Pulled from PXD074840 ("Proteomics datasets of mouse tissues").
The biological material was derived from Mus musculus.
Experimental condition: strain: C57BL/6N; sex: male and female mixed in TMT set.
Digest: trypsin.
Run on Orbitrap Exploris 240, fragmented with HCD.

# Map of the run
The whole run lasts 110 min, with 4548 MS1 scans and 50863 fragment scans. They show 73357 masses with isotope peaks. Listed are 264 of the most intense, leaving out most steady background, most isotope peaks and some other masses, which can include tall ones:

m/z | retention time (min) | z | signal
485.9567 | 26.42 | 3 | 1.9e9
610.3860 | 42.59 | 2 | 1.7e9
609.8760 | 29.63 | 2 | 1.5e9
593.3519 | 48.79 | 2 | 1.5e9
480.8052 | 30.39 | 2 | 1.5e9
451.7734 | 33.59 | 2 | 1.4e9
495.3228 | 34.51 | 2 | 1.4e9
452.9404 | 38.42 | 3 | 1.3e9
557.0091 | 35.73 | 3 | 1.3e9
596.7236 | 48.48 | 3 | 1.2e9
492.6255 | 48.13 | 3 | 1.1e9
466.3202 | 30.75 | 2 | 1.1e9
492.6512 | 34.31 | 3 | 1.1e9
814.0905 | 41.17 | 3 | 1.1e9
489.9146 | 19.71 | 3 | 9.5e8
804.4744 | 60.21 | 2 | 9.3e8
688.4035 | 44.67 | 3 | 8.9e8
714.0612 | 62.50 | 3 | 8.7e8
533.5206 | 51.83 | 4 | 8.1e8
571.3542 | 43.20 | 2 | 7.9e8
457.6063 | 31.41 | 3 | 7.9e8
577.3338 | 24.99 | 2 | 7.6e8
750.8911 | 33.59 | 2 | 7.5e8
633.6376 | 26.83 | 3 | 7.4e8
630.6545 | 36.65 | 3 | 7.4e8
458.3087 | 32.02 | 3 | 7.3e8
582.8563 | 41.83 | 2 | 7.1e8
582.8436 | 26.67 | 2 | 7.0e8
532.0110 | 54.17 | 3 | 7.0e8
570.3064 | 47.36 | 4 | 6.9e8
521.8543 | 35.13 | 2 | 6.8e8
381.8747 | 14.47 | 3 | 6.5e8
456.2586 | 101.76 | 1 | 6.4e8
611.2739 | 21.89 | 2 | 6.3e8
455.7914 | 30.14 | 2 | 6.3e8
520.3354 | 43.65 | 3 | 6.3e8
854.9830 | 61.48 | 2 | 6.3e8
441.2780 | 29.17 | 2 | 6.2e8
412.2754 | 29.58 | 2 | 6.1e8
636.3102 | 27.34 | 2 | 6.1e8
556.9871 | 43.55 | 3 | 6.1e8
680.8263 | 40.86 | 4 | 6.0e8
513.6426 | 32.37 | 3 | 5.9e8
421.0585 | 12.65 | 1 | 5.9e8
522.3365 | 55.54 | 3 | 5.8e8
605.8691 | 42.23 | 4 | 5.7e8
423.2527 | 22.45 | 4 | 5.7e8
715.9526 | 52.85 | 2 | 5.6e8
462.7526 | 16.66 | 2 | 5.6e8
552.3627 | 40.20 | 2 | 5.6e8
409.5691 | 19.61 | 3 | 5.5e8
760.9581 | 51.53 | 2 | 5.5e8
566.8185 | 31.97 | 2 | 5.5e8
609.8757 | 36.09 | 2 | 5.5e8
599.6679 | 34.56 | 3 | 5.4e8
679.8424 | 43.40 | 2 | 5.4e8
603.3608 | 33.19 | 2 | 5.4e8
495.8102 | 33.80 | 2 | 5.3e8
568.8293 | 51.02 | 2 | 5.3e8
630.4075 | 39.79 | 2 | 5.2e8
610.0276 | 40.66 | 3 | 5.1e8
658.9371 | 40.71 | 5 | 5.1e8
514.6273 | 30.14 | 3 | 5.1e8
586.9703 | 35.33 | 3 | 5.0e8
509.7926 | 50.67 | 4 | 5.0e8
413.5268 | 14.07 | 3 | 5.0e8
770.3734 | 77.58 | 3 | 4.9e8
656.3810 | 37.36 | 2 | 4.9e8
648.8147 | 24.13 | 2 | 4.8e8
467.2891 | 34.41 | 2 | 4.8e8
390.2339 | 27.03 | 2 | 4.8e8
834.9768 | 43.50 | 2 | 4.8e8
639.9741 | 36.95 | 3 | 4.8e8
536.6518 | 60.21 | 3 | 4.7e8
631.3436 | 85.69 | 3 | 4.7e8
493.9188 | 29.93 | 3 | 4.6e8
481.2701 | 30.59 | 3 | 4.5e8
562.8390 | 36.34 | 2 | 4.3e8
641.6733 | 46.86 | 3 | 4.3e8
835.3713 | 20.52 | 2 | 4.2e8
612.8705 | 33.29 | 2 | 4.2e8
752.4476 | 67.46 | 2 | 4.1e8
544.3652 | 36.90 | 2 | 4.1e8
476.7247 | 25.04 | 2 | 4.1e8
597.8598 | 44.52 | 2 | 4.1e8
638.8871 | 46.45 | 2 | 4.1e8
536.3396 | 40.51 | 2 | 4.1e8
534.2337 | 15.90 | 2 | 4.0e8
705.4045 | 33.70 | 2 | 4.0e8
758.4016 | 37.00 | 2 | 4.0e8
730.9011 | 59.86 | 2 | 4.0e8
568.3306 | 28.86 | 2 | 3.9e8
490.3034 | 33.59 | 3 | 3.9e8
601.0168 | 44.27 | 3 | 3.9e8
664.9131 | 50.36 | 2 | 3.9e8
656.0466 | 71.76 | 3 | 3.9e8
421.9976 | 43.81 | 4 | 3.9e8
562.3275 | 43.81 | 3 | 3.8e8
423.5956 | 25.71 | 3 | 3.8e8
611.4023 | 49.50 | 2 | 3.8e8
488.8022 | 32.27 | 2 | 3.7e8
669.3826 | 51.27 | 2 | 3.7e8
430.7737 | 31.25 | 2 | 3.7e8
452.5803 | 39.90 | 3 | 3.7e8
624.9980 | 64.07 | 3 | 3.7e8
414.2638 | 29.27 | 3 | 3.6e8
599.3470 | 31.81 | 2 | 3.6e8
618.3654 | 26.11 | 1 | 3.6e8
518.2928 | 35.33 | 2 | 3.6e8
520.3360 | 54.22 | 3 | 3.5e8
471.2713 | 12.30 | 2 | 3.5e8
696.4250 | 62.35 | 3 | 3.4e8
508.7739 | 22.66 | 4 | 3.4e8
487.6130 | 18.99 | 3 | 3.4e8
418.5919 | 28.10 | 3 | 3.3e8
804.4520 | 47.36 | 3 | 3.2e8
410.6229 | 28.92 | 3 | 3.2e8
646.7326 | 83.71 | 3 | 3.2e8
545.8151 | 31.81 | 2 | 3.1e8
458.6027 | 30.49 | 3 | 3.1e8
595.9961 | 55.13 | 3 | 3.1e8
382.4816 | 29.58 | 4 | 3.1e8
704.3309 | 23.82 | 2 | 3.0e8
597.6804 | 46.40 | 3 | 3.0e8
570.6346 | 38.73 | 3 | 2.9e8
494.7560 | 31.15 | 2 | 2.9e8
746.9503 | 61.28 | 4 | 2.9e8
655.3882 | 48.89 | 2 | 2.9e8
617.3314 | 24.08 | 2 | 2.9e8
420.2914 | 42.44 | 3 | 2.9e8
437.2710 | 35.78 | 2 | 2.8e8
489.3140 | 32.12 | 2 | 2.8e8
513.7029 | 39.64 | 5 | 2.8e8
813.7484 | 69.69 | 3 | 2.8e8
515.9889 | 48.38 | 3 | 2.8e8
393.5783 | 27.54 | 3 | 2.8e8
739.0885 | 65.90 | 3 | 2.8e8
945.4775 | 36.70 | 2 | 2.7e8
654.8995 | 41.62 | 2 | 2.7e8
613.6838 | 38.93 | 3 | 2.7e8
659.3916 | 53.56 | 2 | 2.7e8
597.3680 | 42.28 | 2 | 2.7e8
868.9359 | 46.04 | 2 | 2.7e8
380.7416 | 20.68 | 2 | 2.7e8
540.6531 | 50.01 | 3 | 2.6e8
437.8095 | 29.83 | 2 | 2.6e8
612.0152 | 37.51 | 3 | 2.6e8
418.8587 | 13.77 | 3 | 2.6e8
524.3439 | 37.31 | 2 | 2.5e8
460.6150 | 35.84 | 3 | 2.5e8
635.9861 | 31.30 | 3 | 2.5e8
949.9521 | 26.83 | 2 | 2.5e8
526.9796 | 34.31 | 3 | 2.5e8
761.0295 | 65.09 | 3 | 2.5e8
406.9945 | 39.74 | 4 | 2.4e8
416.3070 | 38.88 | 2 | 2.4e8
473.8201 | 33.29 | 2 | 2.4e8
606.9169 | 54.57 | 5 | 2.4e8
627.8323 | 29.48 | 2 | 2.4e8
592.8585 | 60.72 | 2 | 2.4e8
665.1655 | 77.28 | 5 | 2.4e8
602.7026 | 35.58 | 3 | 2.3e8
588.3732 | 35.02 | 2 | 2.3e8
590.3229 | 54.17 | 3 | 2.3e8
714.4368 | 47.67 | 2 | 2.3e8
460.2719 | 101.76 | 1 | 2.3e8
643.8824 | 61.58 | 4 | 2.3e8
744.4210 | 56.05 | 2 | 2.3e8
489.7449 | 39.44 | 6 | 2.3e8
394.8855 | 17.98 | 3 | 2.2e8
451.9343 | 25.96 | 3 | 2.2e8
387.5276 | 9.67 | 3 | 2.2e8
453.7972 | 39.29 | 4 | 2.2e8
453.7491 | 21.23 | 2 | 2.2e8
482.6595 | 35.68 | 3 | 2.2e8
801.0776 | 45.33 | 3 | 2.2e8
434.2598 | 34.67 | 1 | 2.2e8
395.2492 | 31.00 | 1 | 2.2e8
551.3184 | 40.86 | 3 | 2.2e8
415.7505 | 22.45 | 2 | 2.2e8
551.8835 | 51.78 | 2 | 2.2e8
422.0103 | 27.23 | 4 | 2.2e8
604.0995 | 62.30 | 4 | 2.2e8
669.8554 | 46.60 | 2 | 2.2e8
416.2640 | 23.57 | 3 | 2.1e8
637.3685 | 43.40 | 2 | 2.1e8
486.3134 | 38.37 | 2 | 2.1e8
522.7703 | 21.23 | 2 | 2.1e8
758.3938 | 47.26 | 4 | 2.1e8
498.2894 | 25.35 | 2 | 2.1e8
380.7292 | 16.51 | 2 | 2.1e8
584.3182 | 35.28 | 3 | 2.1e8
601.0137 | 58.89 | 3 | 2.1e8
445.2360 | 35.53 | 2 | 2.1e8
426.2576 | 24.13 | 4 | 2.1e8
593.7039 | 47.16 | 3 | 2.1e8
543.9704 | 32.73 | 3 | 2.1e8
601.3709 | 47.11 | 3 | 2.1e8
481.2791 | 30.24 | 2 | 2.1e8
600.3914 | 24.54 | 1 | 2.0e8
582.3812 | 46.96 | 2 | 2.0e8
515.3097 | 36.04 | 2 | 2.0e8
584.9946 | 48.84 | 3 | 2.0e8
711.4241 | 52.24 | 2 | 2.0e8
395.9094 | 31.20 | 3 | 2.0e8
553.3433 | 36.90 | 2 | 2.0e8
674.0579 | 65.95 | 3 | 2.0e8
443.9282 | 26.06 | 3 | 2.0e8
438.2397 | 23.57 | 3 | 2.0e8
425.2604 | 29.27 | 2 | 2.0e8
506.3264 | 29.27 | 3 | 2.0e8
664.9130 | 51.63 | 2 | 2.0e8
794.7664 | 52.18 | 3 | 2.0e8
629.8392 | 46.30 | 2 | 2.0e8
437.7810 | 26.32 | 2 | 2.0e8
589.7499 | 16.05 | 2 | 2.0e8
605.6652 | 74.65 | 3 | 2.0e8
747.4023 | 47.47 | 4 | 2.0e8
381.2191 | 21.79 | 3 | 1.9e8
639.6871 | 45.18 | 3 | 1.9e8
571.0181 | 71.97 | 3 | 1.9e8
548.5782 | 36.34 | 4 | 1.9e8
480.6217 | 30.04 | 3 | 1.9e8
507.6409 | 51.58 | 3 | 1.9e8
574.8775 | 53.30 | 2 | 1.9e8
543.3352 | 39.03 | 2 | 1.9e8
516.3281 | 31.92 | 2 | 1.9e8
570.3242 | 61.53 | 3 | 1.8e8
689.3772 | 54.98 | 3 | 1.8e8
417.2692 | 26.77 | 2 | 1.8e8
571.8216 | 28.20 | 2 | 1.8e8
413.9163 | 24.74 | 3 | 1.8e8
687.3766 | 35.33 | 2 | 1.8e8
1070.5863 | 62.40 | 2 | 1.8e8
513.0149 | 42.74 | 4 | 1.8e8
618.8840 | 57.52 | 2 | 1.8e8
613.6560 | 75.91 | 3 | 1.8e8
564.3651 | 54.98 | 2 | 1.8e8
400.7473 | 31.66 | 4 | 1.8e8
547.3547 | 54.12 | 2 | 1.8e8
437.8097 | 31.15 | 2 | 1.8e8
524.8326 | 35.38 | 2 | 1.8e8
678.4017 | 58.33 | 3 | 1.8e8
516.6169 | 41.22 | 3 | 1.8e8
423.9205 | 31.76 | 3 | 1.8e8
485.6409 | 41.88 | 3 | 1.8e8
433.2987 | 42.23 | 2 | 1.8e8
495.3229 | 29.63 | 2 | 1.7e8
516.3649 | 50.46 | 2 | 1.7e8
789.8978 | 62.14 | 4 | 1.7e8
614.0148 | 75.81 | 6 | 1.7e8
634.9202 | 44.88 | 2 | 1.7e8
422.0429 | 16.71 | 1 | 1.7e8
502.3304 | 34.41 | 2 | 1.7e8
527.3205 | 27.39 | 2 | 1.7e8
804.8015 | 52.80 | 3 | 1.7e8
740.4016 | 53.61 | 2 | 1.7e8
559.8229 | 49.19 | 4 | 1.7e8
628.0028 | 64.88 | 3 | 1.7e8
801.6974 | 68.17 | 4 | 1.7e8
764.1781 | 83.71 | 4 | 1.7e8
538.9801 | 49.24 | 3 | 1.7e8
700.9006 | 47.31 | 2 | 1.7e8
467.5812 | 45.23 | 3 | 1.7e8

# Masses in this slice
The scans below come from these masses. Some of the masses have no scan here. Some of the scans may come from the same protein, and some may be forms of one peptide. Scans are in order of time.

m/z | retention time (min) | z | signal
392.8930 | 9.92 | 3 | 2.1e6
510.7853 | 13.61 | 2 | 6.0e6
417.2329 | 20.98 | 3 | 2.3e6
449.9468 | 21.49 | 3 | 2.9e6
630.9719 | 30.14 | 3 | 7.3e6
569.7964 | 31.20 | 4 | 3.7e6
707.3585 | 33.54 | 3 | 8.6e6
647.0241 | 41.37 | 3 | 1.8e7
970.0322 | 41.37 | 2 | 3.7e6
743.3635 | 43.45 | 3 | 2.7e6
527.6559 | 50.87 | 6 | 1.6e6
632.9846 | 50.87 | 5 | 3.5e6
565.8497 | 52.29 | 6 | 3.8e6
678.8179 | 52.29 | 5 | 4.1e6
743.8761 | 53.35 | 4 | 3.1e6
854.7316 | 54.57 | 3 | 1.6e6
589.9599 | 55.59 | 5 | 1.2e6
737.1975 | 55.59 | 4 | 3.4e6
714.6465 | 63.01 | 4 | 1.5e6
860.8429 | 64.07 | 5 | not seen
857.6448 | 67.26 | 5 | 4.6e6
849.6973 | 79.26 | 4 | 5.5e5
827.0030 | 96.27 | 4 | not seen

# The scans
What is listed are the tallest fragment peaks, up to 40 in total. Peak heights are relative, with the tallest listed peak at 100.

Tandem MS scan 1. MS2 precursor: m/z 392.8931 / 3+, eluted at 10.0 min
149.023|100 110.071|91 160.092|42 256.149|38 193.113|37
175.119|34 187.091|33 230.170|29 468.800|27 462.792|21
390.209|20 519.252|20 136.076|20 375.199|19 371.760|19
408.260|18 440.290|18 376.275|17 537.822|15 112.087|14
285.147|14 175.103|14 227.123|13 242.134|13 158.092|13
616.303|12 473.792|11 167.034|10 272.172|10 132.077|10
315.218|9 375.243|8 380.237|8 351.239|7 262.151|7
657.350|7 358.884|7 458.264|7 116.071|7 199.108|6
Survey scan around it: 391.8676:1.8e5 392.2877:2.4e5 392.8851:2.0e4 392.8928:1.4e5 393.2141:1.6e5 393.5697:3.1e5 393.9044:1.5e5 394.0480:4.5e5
Rank 1: [+229.1629]-RSSNLQSR, fairly confident
Source protein: LIM domain-binding protein 3 (Ldb3, Q9JKS4)
Peak labels: 175.119 -> y1 +R; 262.151 -> y2 +S; 390.209 -> y3 +Q; 458.264 -> b6++; 158.092 -> y1-NH3; 187.091 -> y3-NH3++; 657.350 -> b4-NH3; 112.087 -> immonium R-NH3; 230.170 -> whole tag

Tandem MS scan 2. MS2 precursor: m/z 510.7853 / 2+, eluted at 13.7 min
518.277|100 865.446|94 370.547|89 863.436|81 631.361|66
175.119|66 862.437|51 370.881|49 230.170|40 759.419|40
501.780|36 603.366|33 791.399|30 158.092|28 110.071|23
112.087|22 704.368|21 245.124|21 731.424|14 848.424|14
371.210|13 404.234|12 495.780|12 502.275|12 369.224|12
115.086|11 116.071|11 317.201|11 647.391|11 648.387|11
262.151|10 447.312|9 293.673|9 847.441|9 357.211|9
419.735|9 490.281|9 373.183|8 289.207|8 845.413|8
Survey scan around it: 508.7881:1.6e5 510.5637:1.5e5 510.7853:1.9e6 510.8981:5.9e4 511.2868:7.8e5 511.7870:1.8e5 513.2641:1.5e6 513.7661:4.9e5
Rank 1: [+229.1629]-SSNLQSR, confident
Source protein: LIM domain-binding protein 3 (Ldb3, Q9JKS4) (or a close relative)
Peak labels: 175.119 -> y1 +R; 262.151 -> y2 +S; 704.368 -> y6; 317.201 -> b1 +[+229.1629]-S; 404.234 -> b2 +S; 518.277 -> b3 +N; 631.361 -> b4 +L; 759.419 -> b5 +Q; 158.092 -> y1-NH3; 245.124 -> y2-NH3; 373.183 -> y3-NH3; 289.207 -> a1; 490.281 -> a3; 603.366 -> a4; 731.424 -> a5; 501.780 -> p-H2O++; 502.275 -> p-NH3++; 112.087 -> immonium R-NH3; 230.170 -> whole tag

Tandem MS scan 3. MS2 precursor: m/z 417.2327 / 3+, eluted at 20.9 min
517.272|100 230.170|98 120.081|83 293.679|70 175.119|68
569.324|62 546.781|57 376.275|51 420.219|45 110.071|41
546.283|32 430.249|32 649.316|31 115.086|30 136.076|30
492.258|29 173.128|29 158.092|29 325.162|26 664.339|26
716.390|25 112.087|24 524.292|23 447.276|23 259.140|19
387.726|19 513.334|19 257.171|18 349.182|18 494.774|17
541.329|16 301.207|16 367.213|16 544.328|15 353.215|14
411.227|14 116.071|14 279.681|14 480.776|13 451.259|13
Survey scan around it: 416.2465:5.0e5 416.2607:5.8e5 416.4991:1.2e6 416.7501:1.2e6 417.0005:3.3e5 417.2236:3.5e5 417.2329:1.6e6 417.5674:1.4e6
Rank 1: [+229.1629]-AERFPASSR, confident
Source protein: LIM domain-binding protein 3 (Ldb3, Q9JKS4)
Peak labels: 175.119 -> y1 +R; 349.182 -> y3 +SS; 420.219 -> y4 +A; 517.272 -> y5 +P; 259.140 -> y5++; 664.339 -> y6 +F; 301.207 -> b1 +[+229.1629]-A; 430.249 -> b2 +E; 293.679 -> b3++ +R; 367.213 -> b4++ +F; 451.259 -> b6++ +PA; 494.774 -> b7++ +S; 158.092 -> y1-NH3; 569.324 -> b3-NH3; 716.390 -> b4-NH3; 411.227 -> p-H2O+++; 112.087 -> immonium R-NH3; 120.081 -> immonium F; 230.170 -> whole tag

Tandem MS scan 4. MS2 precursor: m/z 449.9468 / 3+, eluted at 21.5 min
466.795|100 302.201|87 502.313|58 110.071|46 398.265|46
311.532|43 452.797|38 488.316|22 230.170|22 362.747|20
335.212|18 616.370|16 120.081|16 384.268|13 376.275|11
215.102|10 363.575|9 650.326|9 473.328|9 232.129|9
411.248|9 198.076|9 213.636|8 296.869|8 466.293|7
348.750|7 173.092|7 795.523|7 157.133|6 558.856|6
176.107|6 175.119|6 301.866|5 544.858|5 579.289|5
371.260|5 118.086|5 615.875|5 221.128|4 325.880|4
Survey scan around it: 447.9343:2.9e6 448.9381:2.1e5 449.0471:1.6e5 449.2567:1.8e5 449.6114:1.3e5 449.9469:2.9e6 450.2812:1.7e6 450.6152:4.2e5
Rank 1: [+229.1629]-K[+229.1629]HAHAINV, confident
Source protein: LIM domain-binding protein 3 (Ldb3, Q9JKS4)
Peak labels: 118.086 -> y1 +V; 232.129 -> y2 +N; 362.747 -> b2++ +[+229.1629]-K[+229.1629]H; 795.523 -> b3 +A; 398.265 -> b3++; 466.795 -> b4++ +H; 502.313 -> b5++ +A; 558.856 -> b6++ +I; 615.875 -> b7++ +N; 215.102 -> y2-NH3; 110.071 -> immonium H; 230.170 -> whole tag

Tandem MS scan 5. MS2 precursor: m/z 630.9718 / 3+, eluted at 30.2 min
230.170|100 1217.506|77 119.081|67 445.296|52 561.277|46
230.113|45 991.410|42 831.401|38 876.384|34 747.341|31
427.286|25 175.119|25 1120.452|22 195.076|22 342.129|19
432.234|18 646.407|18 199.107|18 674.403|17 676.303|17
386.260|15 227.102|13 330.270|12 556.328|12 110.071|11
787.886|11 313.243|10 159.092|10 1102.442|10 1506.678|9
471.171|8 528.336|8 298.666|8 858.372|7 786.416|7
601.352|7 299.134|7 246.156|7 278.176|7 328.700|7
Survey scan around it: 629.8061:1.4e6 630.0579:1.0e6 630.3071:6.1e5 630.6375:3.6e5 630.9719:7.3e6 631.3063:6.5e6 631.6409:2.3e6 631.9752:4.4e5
Rank 1: TQSK[+229.1629]PEDEADEWAR, confident
Source protein: LIM domain-binding protein 3 (Ldb3, Q9JKS4)
Peak labels: 175.119 -> y1 +R; 246.156 -> y2 +A; 432.234 -> y3 +W; 561.277 -> y4 +E; 676.303 -> y5 +D; 747.341 -> y6 +A; 876.384 -> y7 +E; 991.410 -> y8 +D; 1120.452 -> y9 +E; 1217.506 -> y10 +P; 787.886 -> y11++ +K[+229.1629]; 831.401 -> y12++ +S; 230.113 -> b2 +TQ; 674.403 -> b4 +SK[+229.1629]; 858.372 -> y7-H2O; 1102.442 -> y9-H2O; 299.134 -> b3-H2O; 328.700 -> b4-H2O++; 646.407 -> a4; 199.107 -> internal PE-CO; 227.102 -> internal PE; 342.129 -> internal PED; 427.286 -> internal SK[+229.1629]-H2O; 445.296 -> internal SK[+229.1629]; 471.171 -> internal PEDE; 159.092 -> immonium W; 230.170 -> whole tag

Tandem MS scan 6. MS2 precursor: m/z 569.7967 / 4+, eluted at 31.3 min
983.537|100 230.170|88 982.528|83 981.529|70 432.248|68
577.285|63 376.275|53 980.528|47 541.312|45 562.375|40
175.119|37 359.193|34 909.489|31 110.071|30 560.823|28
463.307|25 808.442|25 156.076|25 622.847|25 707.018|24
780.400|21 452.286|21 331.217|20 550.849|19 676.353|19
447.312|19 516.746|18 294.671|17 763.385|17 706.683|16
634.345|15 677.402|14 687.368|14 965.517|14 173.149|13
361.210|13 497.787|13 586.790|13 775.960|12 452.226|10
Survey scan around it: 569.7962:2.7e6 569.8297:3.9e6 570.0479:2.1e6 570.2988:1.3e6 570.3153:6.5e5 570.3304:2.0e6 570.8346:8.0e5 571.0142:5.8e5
Rank 1: [+229.1629]-TQSK[+229.1629]PEDEADEWARR, confident
Source protein: LIM domain-binding protein 3 (Ldb3, Q9JKS4)
Peak labels: 175.119 -> y1 +R; 294.671 -> y4++ +WAR; 359.193 -> y5++ +E; 452.226 -> y7++ +AD; 516.746 -> y8++ +E; 331.217 -> b1 +[+229.1629]-T; 452.286 -> b4++ +QSK[+229.1629]; 622.847 -> b7++ +PED; 687.368 -> b8++ +E; 780.400 -> b10++ +AD; 230.170 -> whole tag

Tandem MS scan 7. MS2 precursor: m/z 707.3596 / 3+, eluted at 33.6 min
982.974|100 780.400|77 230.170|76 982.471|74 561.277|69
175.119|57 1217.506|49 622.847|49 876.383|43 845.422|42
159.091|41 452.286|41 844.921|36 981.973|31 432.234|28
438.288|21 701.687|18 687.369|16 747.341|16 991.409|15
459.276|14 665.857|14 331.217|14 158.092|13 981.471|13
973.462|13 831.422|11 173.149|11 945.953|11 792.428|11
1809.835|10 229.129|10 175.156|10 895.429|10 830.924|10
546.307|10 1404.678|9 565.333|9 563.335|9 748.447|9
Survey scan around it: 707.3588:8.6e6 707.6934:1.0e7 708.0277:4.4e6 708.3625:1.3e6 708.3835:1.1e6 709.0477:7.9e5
Relative to scan 5, the neutral mass is about 229.16 Da heavier. Recurring here: scan 5's y1, y3, y4, y6, y7, y8 and y10. Moved by the same mass: scan 5's b2 to 459.276.
Rank 1: [+229.1629]-TQSK[+229.1629]PEDEADEWAR, confident
Source protein: LIM domain-binding protein 3 (Ldb3, Q9JKS4)
Peak labels: 175.119 -> y1 +R; 432.234 -> y3 +WA; 561.277 -> y4 +E; 747.341 -> y6 +AD; 876.383 -> y7 +E; 991.409 -> y8 +D; 1217.506 -> y10 +PE; 895.429 -> y13++ +QSK[+229.1629]; 331.217 -> b1 +[+229.1629]-T; 459.276 -> b2 +Q; 546.307 -> b3 +S; 452.286 -> b4++ +K[+229.1629]; 565.333 -> b6++ +PE; 622.847 -> b7++ +D; 687.369 -> b8++ +E; 780.400 -> b10++ +AD; 844.921 -> b11++ +E; 158.092 -> y1-NH3; 229.129 -> y2-NH3; 701.687 -> p-NH3+++; 159.091 -> immonium W; 230.170 -> whole tag; 845.422 -> b11++ isotope

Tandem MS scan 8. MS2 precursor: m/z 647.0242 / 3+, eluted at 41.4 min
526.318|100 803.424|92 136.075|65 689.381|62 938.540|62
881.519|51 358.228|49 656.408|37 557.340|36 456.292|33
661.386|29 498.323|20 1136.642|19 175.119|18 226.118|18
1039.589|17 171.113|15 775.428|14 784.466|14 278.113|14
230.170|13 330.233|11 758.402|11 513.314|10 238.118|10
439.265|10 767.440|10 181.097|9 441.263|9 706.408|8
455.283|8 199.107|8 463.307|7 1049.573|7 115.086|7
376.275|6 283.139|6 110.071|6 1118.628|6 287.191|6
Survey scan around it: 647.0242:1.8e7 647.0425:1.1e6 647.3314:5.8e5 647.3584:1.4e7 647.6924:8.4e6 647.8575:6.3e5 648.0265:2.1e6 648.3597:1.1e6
Rank 1: [+229.1629]-GAPAYNPTGPQVTPLAR, confident
Source protein: LIM domain-binding protein 3 (Ldb3, Q9JKS4)
Peak labels: 175.119 -> y1 +R; 456.292 -> y4 +PLA; 557.340 -> y5 +T; 656.408 -> y6 +V; 784.466 -> y7 +Q; 881.519 -> y8 +P; 441.263 -> y8++; 938.540 -> y9 +G; 1039.589 -> y10 +T; 1136.642 -> y11 +P; 287.191 -> b1 +[+229.1629]-G; 358.228 -> b2 +A; 455.283 -> b3 +P; 526.318 -> b4 +A; 689.381 -> b5 +Y; 803.424 -> b6 +N; 439.265 -> y4-NH3; 767.440 -> y7-NH3; 1118.628 -> y11-H2O; 330.233 -> a2; 498.323 -> a4; 661.386 -> a5; 775.428 -> a6; 171.113 -> internal PT-CO; 181.097 -> internal PT-H2O; 199.107 -> internal PT; 226.118 -> internal PQ; 278.113 -> internal YN; 283.139 -> internal GPQ; 136.075 -> immonium Y; 230.170 -> whole tag

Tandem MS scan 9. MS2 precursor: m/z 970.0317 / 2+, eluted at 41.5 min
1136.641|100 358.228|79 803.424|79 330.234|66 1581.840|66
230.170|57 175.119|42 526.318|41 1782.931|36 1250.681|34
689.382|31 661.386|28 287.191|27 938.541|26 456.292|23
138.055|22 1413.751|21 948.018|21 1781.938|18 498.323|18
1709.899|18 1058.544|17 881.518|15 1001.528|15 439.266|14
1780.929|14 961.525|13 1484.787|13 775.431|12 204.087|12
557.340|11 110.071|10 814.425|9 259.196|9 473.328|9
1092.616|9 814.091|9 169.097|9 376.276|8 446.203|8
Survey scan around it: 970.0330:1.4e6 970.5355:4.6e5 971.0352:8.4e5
The same neutral mass as scan 8, in a different charge state and at about the same time. The peaks in common include that scan's b5, b6, y1, y4, y5, y8, y9 and y11.
Rank 1: [+229.1629]-GAPAYNPTGPQVTPLAR, confident
Source protein: LIM domain-binding protein 3 (Ldb3, Q9JKS4)
Peak labels: 175.119 -> y1 +R; 456.292 -> y4 +PLA; 557.340 -> y5 +T; 881.518 -> y8 +PQV; 938.541 -> y9 +G; 1136.641 -> y11 +PT; 1250.681 -> y12 +N; 1413.751 -> y13 +Y; 1484.787 -> y14 +A; 1581.840 -> y15 +P; 287.191 -> b1 +[+229.1629]-G; 358.228 -> b2 +A; 526.318 -> b4 +PA; 689.382 -> b5 +Y; 803.424 -> b6 +N; 1001.528 -> b8 +PT; 1058.544 -> b9 +G; 439.266 -> y4-NH3; 259.196 -> a1; 330.234 -> a2; 498.323 -> a4; 661.386 -> a5; 775.431 -> a6; 961.525 -> p-NH3++; 169.097 -> internal AP; 446.203 -> internal PAYN; 230.170 -> whole tag

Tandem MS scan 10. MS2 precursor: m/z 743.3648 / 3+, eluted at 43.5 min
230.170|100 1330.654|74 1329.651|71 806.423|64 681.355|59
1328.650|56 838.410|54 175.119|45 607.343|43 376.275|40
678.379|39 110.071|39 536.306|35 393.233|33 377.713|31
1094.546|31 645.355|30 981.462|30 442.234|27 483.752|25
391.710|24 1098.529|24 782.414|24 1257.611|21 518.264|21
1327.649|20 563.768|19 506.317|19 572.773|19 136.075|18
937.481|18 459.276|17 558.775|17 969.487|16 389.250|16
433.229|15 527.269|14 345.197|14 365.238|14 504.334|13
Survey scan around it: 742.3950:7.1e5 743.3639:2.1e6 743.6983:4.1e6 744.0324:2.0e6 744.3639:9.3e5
Rank 1: [+229.1629]-QTWHTTC[+57.0215]FVC[+57.0215]AAC[+57.0215]K[+229.1629], confident
Source protein: LIM domain-binding protein 3 (Ldb3, Q9JKS4)
Peak labels: 376.275 -> y1 +K[+229.1629]; 536.306 -> y2 +C[+57.0215]; 607.343 -> y3 +A; 678.379 -> y4 +A; 838.410 -> y5 +C[+57.0215]; 937.481 -> y6 +V; 459.276 -> b2 +[+229.1629]-QT; 645.355 -> b3 +W; 782.414 -> b4 +H; 391.710 -> b4++; 442.234 -> b5++ +T; 572.773 -> b7++ +TC[+57.0215]; 433.229 -> b5-H2O++; 483.752 -> b6-H2O++; 563.768 -> b7-H2O++; 110.071 -> immonium H; 230.170 -> whole tag
Probable co-eluting peptide: [+229.1629]-YLGQDYETLR [z=2] - 175.119 -> y1; 389.250 -> y3; 506.317 -> b2; 681.355 -> y5; 806.423 -> b5; 969.487 -> b6; 981.462 -> y8; 1094.546 -> y9; 1098.529 -> b7

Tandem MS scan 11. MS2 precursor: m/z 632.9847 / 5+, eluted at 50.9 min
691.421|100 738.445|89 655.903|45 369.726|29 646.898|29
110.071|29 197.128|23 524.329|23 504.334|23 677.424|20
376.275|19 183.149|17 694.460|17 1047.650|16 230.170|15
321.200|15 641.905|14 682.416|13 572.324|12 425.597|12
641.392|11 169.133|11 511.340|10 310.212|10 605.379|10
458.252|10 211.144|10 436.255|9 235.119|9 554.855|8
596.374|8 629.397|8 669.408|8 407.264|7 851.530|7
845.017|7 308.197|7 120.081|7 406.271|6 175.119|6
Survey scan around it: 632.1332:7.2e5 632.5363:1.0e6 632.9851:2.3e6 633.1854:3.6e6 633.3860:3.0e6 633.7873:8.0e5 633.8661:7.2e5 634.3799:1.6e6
Rank 1: SK[+229.1629]RPIPISTTAPPIQSPLPVIPHQK[+229.1629], confident
Source protein: LIM domain-binding protein 3 (Ldb3, Q9JKS4)
Peak labels: 376.275 -> y1 +K[+229.1629]; 504.334 -> y2 +Q; 641.392 -> y3 +H; 321.200 -> y3++; 738.445 -> y4 +P; 369.726 -> y4++; 851.530 -> y5 +I; 1047.650 -> y7 +PV; 524.329 -> y7++; 629.397 -> y9++ +PL; 406.271 -> b5++; 511.340 -> b7++ +PI; 554.855 -> b8++ +S; 605.379 -> b9++ +T; 655.903 -> b10++ +T; 691.421 -> b11++ +A; 845.017 -> b14++ +PPI; 596.374 -> b9-H2O++; 646.898 -> b10-H2O++; 682.416 -> b11-H2O++; 169.133 -> internal PV-CO; 183.149 -> internal PI-CO; 197.128 -> internal PV; 211.144 -> internal PI; 235.119 -> internal PH; 308.197 -> internal PIP; 310.212 -> internal LPV; 407.264 -> internal PLPV; 436.255 -> internal PPIQ; 110.071 -> immonium H; 230.170 -> whole tag

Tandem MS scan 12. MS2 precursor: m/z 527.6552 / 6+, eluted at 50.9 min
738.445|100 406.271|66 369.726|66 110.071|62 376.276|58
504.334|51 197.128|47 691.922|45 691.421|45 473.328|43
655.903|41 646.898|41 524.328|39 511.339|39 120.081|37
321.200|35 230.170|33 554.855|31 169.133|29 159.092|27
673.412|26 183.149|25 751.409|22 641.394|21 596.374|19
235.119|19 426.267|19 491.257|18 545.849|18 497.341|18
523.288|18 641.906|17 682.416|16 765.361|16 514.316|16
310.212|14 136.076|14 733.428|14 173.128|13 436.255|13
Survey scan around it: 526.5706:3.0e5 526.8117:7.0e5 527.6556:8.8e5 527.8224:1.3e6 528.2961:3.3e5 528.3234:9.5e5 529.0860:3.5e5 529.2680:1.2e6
Same neutral mass as scan 11, in a different charge state and at about the same time. The peaks in common include scan 11's b11++, y1, y2, y3, y3++, y4, y4++ and y7++.
Rank 1: SK[+229.1629]RPIPISTTAPPIQSPLPVIPHQK[+229.1629], fairly confident
Source protein: LIM domain-binding protein 3 (Ldb3, Q9JKS4)
Peak labels: 376.276 -> y1 +K[+229.1629]; 504.334 -> y2 +Q; 641.394 -> y3 +H; 321.200 -> y3++; 738.445 -> y4 +P; 369.726 -> y4++; 426.267 -> y5++ +I; 524.328 -> y7++ +PV; 406.271 -> b5++; 511.339 -> b7++ +PI; 554.855 -> b8++ +S; 655.903 -> b10++ +TT; 691.421 -> b11++ +A; 545.849 -> b8-H2O++; 596.374 -> b9-H2O++; 646.898 -> b10-H2O++; 682.416 -> b11-H2O++; 169.133 -> internal PV-CO; 197.128 -> internal PV; 235.119 -> internal PH; 310.212 -> internal LPV; 436.255 -> internal PPIQ; 523.288 -> internal PPIQS; 110.071 -> immonium H; 230.170 -> whole tag; 691.922 -> b11++ isotope

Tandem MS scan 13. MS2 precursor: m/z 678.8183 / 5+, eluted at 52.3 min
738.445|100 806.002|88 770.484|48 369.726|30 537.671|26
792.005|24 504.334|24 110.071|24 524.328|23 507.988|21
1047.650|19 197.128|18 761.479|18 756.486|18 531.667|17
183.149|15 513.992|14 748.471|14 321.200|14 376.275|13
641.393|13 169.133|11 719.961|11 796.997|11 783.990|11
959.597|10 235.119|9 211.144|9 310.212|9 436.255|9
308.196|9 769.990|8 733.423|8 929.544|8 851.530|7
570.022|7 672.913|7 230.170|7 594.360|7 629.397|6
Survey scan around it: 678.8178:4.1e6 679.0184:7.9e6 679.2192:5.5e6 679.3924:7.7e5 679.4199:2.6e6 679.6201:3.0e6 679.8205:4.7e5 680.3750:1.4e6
Compared with scan 12, this peptide measures about 229.17 Da heavier. Shared peaks include that scan's y1, y2, y3, y3++, y4, y4++ and y7++. Shifted by that mass, divided by the ion's charge: that scan's b10++ to 770.484, b11++ to 806.002.
Rank 1: [+229.1629]-SK[+229.1629]RPIPISTTAPPIQSPLPVIPHQK[+229.1629], confident
Source protein: LIM domain-binding protein 3 (Ldb3, Q9JKS4)
Peak labels: 376.275 -> y1 +K[+229.1629]; 504.334 -> y2 +Q; 641.393 -> y3 +H; 321.200 -> y3++; 738.445 -> y4 +P; 369.726 -> y4++; 851.530 -> y5 +I; 1047.650 -> y7 +PV; 524.328 -> y7++; 629.397 -> y9++ +PL; 672.913 -> y10++ +S; 719.961 -> b9++; 770.484 -> b10++ +T; 513.992 -> b10+++; 806.002 -> b11++ +A; 537.671 -> b11+++; 570.022 -> b12+++ +P; 959.597 -> b14++ +PI; 761.479 -> b10-H2O++; 796.997 -> b11-H2O++; 169.133 -> internal PV-CO; 183.149 -> internal PI-CO; 197.128 -> internal PV; 211.144 -> internal PI; 235.119 -> internal PH; 308.196 -> internal PIP; 310.212 -> internal LPV; 436.255 -> internal PPIQ; 110.071 -> immonium H; 230.170 -> whole tag

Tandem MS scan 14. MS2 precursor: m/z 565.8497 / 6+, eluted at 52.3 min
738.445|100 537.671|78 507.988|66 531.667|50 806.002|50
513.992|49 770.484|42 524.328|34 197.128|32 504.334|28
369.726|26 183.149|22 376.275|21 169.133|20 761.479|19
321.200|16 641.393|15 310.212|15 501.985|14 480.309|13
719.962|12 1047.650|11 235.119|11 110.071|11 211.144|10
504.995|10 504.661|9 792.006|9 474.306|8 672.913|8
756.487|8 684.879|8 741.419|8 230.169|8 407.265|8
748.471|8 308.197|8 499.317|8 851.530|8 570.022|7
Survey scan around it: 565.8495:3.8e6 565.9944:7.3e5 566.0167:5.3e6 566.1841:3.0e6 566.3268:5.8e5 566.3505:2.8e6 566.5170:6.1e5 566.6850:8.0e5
Same neutral mass as scan 13, at another charge and at about the same time. Recurring here: scan 13's y3, y3++, y4, y4++, y5, y7, y7++ and y10++.
Rank 1: [+229.1629]-SK[+229.1629]RPIPISTTAPPIQSPLPVIPHQK[+229.1629], fairly confident
Source protein: LIM domain-binding protein 3 (Ldb3, Q9JKS4)
Peak labels: 376.275 -> y1 +K[+229.1629]; 504.334 -> y2 +Q; 641.393 -> y3 +H; 321.200 -> y3++; 738.445 -> y4 +P; 369.726 -> y4++; 851.530 -> y5 +I; 1047.650 -> y7 +PV; 524.328 -> y7++; 672.913 -> y10++ +SPL; 719.962 -> b9++; 480.309 -> b9+++; 770.484 -> b10++ +T; 513.992 -> b10+++; 806.002 -> b11++ +A; 537.671 -> b11+++; 570.022 -> b12+++ +P; 761.479 -> b10-H2O++; 169.133 -> internal PV-CO; 183.149 -> internal PI-CO; 197.128 -> internal PV; 211.144 -> internal PI; 235.119 -> internal PH; 308.197 -> internal PIP; 310.212 -> internal LPV; 407.265 -> internal PLPV; 110.071 -> immonium H; 230.169 -> whole tag

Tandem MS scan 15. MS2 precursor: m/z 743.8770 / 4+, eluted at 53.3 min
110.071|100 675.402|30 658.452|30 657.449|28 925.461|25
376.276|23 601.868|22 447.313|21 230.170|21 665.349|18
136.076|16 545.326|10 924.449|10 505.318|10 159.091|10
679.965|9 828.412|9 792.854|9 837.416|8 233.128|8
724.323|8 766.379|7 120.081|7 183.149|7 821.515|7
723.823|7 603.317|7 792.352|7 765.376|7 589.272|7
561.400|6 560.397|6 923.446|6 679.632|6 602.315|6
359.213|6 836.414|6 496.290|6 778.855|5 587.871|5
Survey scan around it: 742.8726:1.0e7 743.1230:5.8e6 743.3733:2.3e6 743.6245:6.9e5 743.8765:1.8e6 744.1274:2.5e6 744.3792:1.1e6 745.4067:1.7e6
Rank 1: [+229.1629]-K[+229.1629]PFGNSLFHMEDGEPYC[+57.0215]EK[+229.1629], confident
Source protein: LIM domain-binding protein 3 (Ldb3, Q9JKS4)
Peak labels: 376.276 -> y1 +K[+229.1629]; 505.318 -> y2 +E; 665.349 -> y3 +C[+57.0215]; 828.412 -> y4 +Y; 925.461 -> y5 +P; 545.326 -> b6++; 601.868 -> b7++ +L; 675.402 -> b8++ +F; 496.290 -> b9+++ +H; 110.071 -> immonium H; 120.081 -> immonium F; 136.076 -> immonium Y; 230.170 -> whole tag

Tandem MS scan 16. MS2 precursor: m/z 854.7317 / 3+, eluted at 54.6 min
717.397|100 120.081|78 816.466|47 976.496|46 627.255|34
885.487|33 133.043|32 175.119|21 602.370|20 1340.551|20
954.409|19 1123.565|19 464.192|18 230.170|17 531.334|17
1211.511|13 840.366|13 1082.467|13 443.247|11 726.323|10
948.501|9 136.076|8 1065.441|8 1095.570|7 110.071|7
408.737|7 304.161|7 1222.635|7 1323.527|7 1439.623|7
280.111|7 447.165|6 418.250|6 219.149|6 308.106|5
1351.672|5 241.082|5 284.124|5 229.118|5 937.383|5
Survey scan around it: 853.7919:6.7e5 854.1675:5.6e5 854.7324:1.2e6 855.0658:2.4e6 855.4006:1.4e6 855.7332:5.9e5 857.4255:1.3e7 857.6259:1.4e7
Rank 1: [+229.1629]-TSLADVC[+57.0215]FVEEQNNVYC[+57.0215]ER, confident
Source protein: LIM domain-binding protein 3 (Ldb3, Q9JKS4)
Peak labels: 175.119 -> y1 +R; 304.161 -> y2 +E; 464.192 -> y3 +C[+57.0215]; 627.255 -> y4 +Y; 726.323 -> y5 +V; 840.366 -> y6 +N; 954.409 -> y7 +N; 1082.467 -> y8 +Q; 1211.511 -> y9 +E; 1340.551 -> y10 +E; 1439.623 -> y11 +V; 418.250 -> b2 +[+229.1629]-TS; 531.334 -> b3 +L; 602.370 -> b4 +A; 717.397 -> b5 +D; 816.466 -> b6 +V; 976.496 -> b7 +C[+57.0215]; 1123.565 -> b8 +F; 1222.635 -> b9 +V; 1351.672 -> b10 +E; 447.165 -> y3-NH3; 937.383 -> y7-NH3; 1065.441 -> y8-NH3; 1323.527 -> y10-NH3; 948.501 -> a7; 1095.570 -> a8; 229.118 -> internal VE; 280.111 -> internal C[+57.0215]F-CO; 308.106 -> internal C[+57.0215]F; 120.081 -> immonium F; 133.043 -> immonium C(cam); 136.076 -> immonium Y; 230.170 -> whole tag

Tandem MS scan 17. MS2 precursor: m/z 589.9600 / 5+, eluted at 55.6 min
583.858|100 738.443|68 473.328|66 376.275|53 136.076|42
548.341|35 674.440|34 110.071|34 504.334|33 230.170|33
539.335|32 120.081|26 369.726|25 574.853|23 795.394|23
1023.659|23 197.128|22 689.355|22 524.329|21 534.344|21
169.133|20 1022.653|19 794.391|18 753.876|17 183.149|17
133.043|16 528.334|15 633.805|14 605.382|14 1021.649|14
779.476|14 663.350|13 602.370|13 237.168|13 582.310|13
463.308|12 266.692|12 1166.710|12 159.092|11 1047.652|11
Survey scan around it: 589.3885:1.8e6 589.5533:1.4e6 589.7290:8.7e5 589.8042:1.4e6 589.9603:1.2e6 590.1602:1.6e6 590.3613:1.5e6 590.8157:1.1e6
Against scan 11, this peptide measures about 215.12 Da lighter. The peaks in common include scan 11's y1, y2, y4, y4++, y7 and y7++. Moved by the same mass, divided by the ion's charge: scan 11's b10++ to 548.341 (b8++ here), b11++ to 583.858 (b9++ here).
Rank 1: [+229.1629]-RPIPISTTAPPIQSPLPVIPHQK[+229.1629], fairly confident
Source protein: LIM domain-binding protein 3 (Ldb3, Q9JKS4)
Peak labels: 376.275 -> y1 +K[+229.1629]; 504.334 -> y2 +Q; 738.443 -> y4 +PH; 369.726 -> y4++; 1047.652 -> y7 +PVI; 524.329 -> y7++; 548.341 -> b8++; 1166.710 -> b9 +A; 583.858 -> b9++; 539.335 -> b8-H2O++; 574.853 -> b9-H2O++; 169.133 -> internal PV-CO; 197.128 -> internal PV; 110.071 -> immonium H; 230.170 -> whole tag

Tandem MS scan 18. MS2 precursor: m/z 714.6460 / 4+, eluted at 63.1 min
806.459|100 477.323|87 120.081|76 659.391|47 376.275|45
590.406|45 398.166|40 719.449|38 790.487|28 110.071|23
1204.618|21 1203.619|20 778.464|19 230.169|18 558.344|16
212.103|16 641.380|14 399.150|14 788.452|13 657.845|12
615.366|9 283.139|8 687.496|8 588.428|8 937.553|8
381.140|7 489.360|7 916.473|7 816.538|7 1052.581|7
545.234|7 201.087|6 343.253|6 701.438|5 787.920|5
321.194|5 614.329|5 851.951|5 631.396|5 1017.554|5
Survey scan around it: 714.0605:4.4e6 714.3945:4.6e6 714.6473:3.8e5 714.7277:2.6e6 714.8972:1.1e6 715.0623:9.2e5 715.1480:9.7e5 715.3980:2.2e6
Rank 1: [+229.1629]-QRVEAEVGESLFQEAHEVVLK[+229.1629], confident
Source protein: Glutathione S-transferase theta-3 (Gstt3, Q99L20)
Peak labels: 376.275 -> y1 +K[+229.1629]; 489.360 -> y2 +L; 588.428 -> y3 +V; 687.496 -> y4 +V; 816.538 -> y5 +E; 614.329 -> b9++; 657.845 -> b10++ +S; 787.920 -> b12++ +LF; 851.951 -> b13++ +Q; 916.473 -> b14++ +E; 110.071 -> immonium H; 120.081 -> immonium F; 230.169 -> whole tag
Probable co-eluting peptide: [+229.1629]-LSQTFPNADFAEITK[+229.1629] [z=3] - 477.323 -> y2; 558.344 -> b3; 590.406 -> y3; 659.391 -> b4; 719.449 -> y4; 790.487 -> y5; 806.459 -> b5; 937.553 -> y6; 1017.554 -> b7; 1052.581 -> y7; 1203.619 -> b9

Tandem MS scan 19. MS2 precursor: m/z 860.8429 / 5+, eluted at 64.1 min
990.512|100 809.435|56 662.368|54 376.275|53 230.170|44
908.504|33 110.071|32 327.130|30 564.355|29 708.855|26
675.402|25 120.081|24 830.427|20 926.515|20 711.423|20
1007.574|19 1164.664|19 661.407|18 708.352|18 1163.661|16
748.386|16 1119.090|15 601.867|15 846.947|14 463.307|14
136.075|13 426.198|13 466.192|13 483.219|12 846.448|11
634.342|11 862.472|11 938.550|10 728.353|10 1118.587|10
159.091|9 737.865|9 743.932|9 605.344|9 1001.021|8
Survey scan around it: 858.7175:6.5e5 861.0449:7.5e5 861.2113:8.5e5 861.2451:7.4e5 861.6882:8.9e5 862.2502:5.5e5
Rank 1: [+229.1629]-K[+229.1629]PFGNSLFHM[+15.9949]EDGEPYC[+57.0215]EK[+229.1629]DYINLFSTK[+229.1629] at M+1, fairly confident
Source protein: LIM domain-binding protein 3 (Ldb3, Q9JKS4)
Peak labels: 376.275 -> y1 +K[+229.1629]; 564.355 -> y3 +ST; 711.423 -> y4 +F; 938.550 -> y6 +NL; 1118.587 -> y14++; 601.867 -> b7++; 675.402 -> b8++ +F; 743.932 -> b9++ +H; 110.071 -> immonium H; 120.081 -> immonium F; 136.075 -> immonium Y; 230.170 -> whole tag; 1119.090 -> y14++ isotope

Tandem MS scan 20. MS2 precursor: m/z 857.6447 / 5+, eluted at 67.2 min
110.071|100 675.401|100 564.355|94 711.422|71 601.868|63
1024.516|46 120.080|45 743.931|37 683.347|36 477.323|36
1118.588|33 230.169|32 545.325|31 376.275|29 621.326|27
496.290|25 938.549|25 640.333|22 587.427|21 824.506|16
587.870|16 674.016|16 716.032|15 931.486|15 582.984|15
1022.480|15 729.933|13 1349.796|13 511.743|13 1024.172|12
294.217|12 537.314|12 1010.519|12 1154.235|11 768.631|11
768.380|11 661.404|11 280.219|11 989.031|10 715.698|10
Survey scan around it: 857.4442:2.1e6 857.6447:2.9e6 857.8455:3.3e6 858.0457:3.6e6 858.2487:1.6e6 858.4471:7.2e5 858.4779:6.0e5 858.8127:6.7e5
Rank 1: [+229.1629]-K[+229.1629]PFGNSLFHMEDGEPYC[+57.0215]EK[+229.1629]DYINLFSTK[+229.1629] at M+1, confident
Source protein: LIM domain-binding protein 3 (Ldb3, Q9JKS4)
Peak labels: 376.275 -> y1 +K[+229.1629]; 477.323 -> y2 +T; 564.355 -> y3 +S; 711.422 -> y4 +F; 824.506 -> y5 +L; 938.549 -> y6 +N; 1118.588 -> y14++; 587.427 -> b1 +[+229.1629]-K[+229.1629]; 294.217 -> b1++; 545.325 -> b6++; 601.868 -> b7++ +L; 1349.796 -> b8 +F; 675.401 -> b8++; 743.931 -> b9++ +H; 496.290 -> b9+++; 582.984 -> b11+++ +ME; 931.486 -> b12++ +D; 621.326 -> b12+++; 640.333 -> b13+++ +G; 1024.516 -> b14++ +E; 683.347 -> b14+++; 715.698 -> b15+++ +P; 1022.480 -> internal PYC[+57.0215]EK[+229.1629]D; 110.071 -> immonium H; 120.080 -> immonium F; 230.169 -> whole tag; 716.032 -> b15+++ isotope

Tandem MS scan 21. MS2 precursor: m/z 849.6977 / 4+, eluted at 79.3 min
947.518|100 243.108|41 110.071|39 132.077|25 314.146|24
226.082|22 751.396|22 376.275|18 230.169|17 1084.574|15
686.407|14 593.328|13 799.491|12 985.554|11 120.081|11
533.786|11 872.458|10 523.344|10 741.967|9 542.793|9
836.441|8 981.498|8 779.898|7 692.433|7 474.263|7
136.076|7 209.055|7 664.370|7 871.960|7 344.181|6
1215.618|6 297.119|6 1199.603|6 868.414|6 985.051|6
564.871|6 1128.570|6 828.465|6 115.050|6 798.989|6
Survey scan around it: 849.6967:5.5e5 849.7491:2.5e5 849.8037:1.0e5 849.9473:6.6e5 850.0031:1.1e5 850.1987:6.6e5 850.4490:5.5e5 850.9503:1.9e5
Rank 1: NQAFLTGSHISVADLVAITELMHPVSAGC[+57.0215]K[+229.1629], fairly confident
Source protein: Glutathione S-transferase theta-3 (Gstt3, Q99L20)
Peak labels: 376.275 -> y1 +K[+229.1629]; 593.328 -> y3 +GC[+57.0215]; 664.370 -> y4 +A; 751.396 -> y5 +S; 947.518 -> y7 +PV; 474.263 -> y7++; 1084.574 -> y8 +H; 542.793 -> y8++; 1215.618 -> y9 +M; 779.898 -> y12++ +TEL; 836.441 -> y13++ +I; 871.960 -> y14++ +A; 243.108 -> b2 +NQ; 314.146 -> b3 +A; 533.786 -> y8-H2O++; 226.082 -> b2-NH3; 297.119 -> b3-NH3; 344.181 -> internal ITE; 110.071 -> immonium H; 120.081 -> immonium F; 230.169 -> whole tag; 872.458 -> y14++ isotope

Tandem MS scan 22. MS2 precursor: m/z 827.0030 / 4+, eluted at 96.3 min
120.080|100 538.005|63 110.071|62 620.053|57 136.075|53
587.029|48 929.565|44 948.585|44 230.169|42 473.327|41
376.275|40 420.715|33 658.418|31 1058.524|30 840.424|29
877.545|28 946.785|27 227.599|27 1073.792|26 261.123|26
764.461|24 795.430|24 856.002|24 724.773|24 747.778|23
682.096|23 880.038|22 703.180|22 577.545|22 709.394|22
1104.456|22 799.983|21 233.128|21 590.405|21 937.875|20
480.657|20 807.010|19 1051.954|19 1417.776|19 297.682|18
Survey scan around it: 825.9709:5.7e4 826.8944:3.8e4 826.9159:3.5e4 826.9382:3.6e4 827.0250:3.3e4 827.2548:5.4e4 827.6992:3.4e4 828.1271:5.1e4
Rank 1: [+229.1629]-K[+229.1629]VPALK[+229.1629]DGDFVLAESVAILLYLSR, fairly confident
Source protein: Glutathione S-transferase theta-3 (Gstt3, Q99L20)
Peak labels: 764.461 -> y6; 877.545 -> y7 +I; 948.585 -> y8 +A; 480.657 -> b7+++; 538.005 -> b9+++ +GD; 880.038 -> b10++ +F; 587.029 -> b10+++; 929.565 -> b11++ +V; 620.053 -> b11+++; 120.080 -> immonium F; 136.075 -> immonium Y; 230.169 -> whole tag

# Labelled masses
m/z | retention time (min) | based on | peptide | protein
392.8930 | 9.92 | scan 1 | [+229.1629]-RSSNLQSR | Ldb3
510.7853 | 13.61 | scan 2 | [+229.1629]-SSNLQSR | Ldb3 (or a close relative)
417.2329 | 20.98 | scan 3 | [+229.1629]-AERFPASSR | Ldb3
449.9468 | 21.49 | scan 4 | [+229.1629]-K[+229.1629]HAHAINV | Ldb3
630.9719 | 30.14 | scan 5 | TQSK[+229.1629]PEDEADEWAR | Ldb3
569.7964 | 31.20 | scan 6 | [+229.1629]-TQSK[+229.1629]PEDEADEWARR | Ldb3
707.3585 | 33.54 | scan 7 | [+229.1629]-TQSK[+229.1629]PEDEADEWAR | Ldb3
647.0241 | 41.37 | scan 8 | [+229.1629]-GAPAYNPTGPQVTPLAR | Ldb3
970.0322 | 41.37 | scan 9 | [+229.1629]-GAPAYNPTGPQVTPLAR | Ldb3
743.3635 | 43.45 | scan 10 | [+229.1629]-QTWHTTC[+57.0215]FVC[+57.0215]AAC[+57.0215]K[+229.1629] | Ldb3
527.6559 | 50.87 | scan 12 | SK[+229.1629]RPIPISTTAPPIQSPLPVIPHQK[+229.1629] | Ldb3
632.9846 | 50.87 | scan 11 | SK[+229.1629]RPIPISTTAPPIQSPLPVIPHQK[+229.1629] | Ldb3
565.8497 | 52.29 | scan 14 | [+229.1629]-SK[+229.1629]RPIPISTTAPPIQSPLPVIPHQK[+229.1629] | Ldb3
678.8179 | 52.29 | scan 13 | [+229.1629]-SK[+229.1629]RPIPISTTAPPIQSPLPVIPHQK[+229.1629] | Ldb3
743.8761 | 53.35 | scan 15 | [+229.1629]-K[+229.1629]PFGNSLFHMEDGEPYC[+57.0215]EK[+229.1629] | Ldb3
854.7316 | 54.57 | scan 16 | [+229.1629]-TSLADVC[+57.0215]FVEEQNNVYC[+57.0215]ER | Ldb3
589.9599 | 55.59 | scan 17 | [+229.1629]-RPIPISTTAPPIQSPLPVIPHQK[+229.1629] | Ldb3
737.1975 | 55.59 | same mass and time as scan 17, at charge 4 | [+229.1629]-RPIPISTTAPPIQSPLPVIPHQK[+229.1629] | Ldb3
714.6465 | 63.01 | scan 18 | [+229.1629]-QRVEAEVGESLFQEAHEVVLK[+229.1629] | Gstt3
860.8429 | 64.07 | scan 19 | [+229.1629]-K[+229.1629]PFGNSLFHM[+15.9949]EDGEPYC[+57.0215]EK[+229.1629]DYINLFSTK[+229.1629] at M+1 | Ldb3
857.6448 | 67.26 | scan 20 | [+229.1629]-K[+229.1629]PFGNSLFHMEDGEPYC[+57.0215]EK[+229.1629]DYINLFSTK[+229.1629] at M+1 | Ldb3
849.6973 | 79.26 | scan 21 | NQAFLTGSHISVADLVAITELMHPVSAGC[+57.0215]K[+229.1629] | Gstt3
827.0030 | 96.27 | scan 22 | [+229.1629]-K[+229.1629]VPALK[+229.1629]DGDFVLAESVAILLYLSR | Gstt3

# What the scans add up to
- Scans 1, 2, 3, 4, 5, 6, 7, 8, 9, 10, 11, 12, 13, 14, 15, 16, 17, 19 and 20: 13 peptides of LIM domain-binding protein 3 (Ldb3, Q9JKS4). These scans cover residues 83-107, 249-270, 513-529, 535-543, 578-596, 623-664 and 716-723 of its 723 residues. 1 of the peptides could also come from a close relative.
- Scans 18, 21 and 22: 3 peptides of Glutathione S-transferase theta-3 (Gstt3, Q99L20). These scans cover residues 53-76, 154-183 and 196-216 of its 241 residues.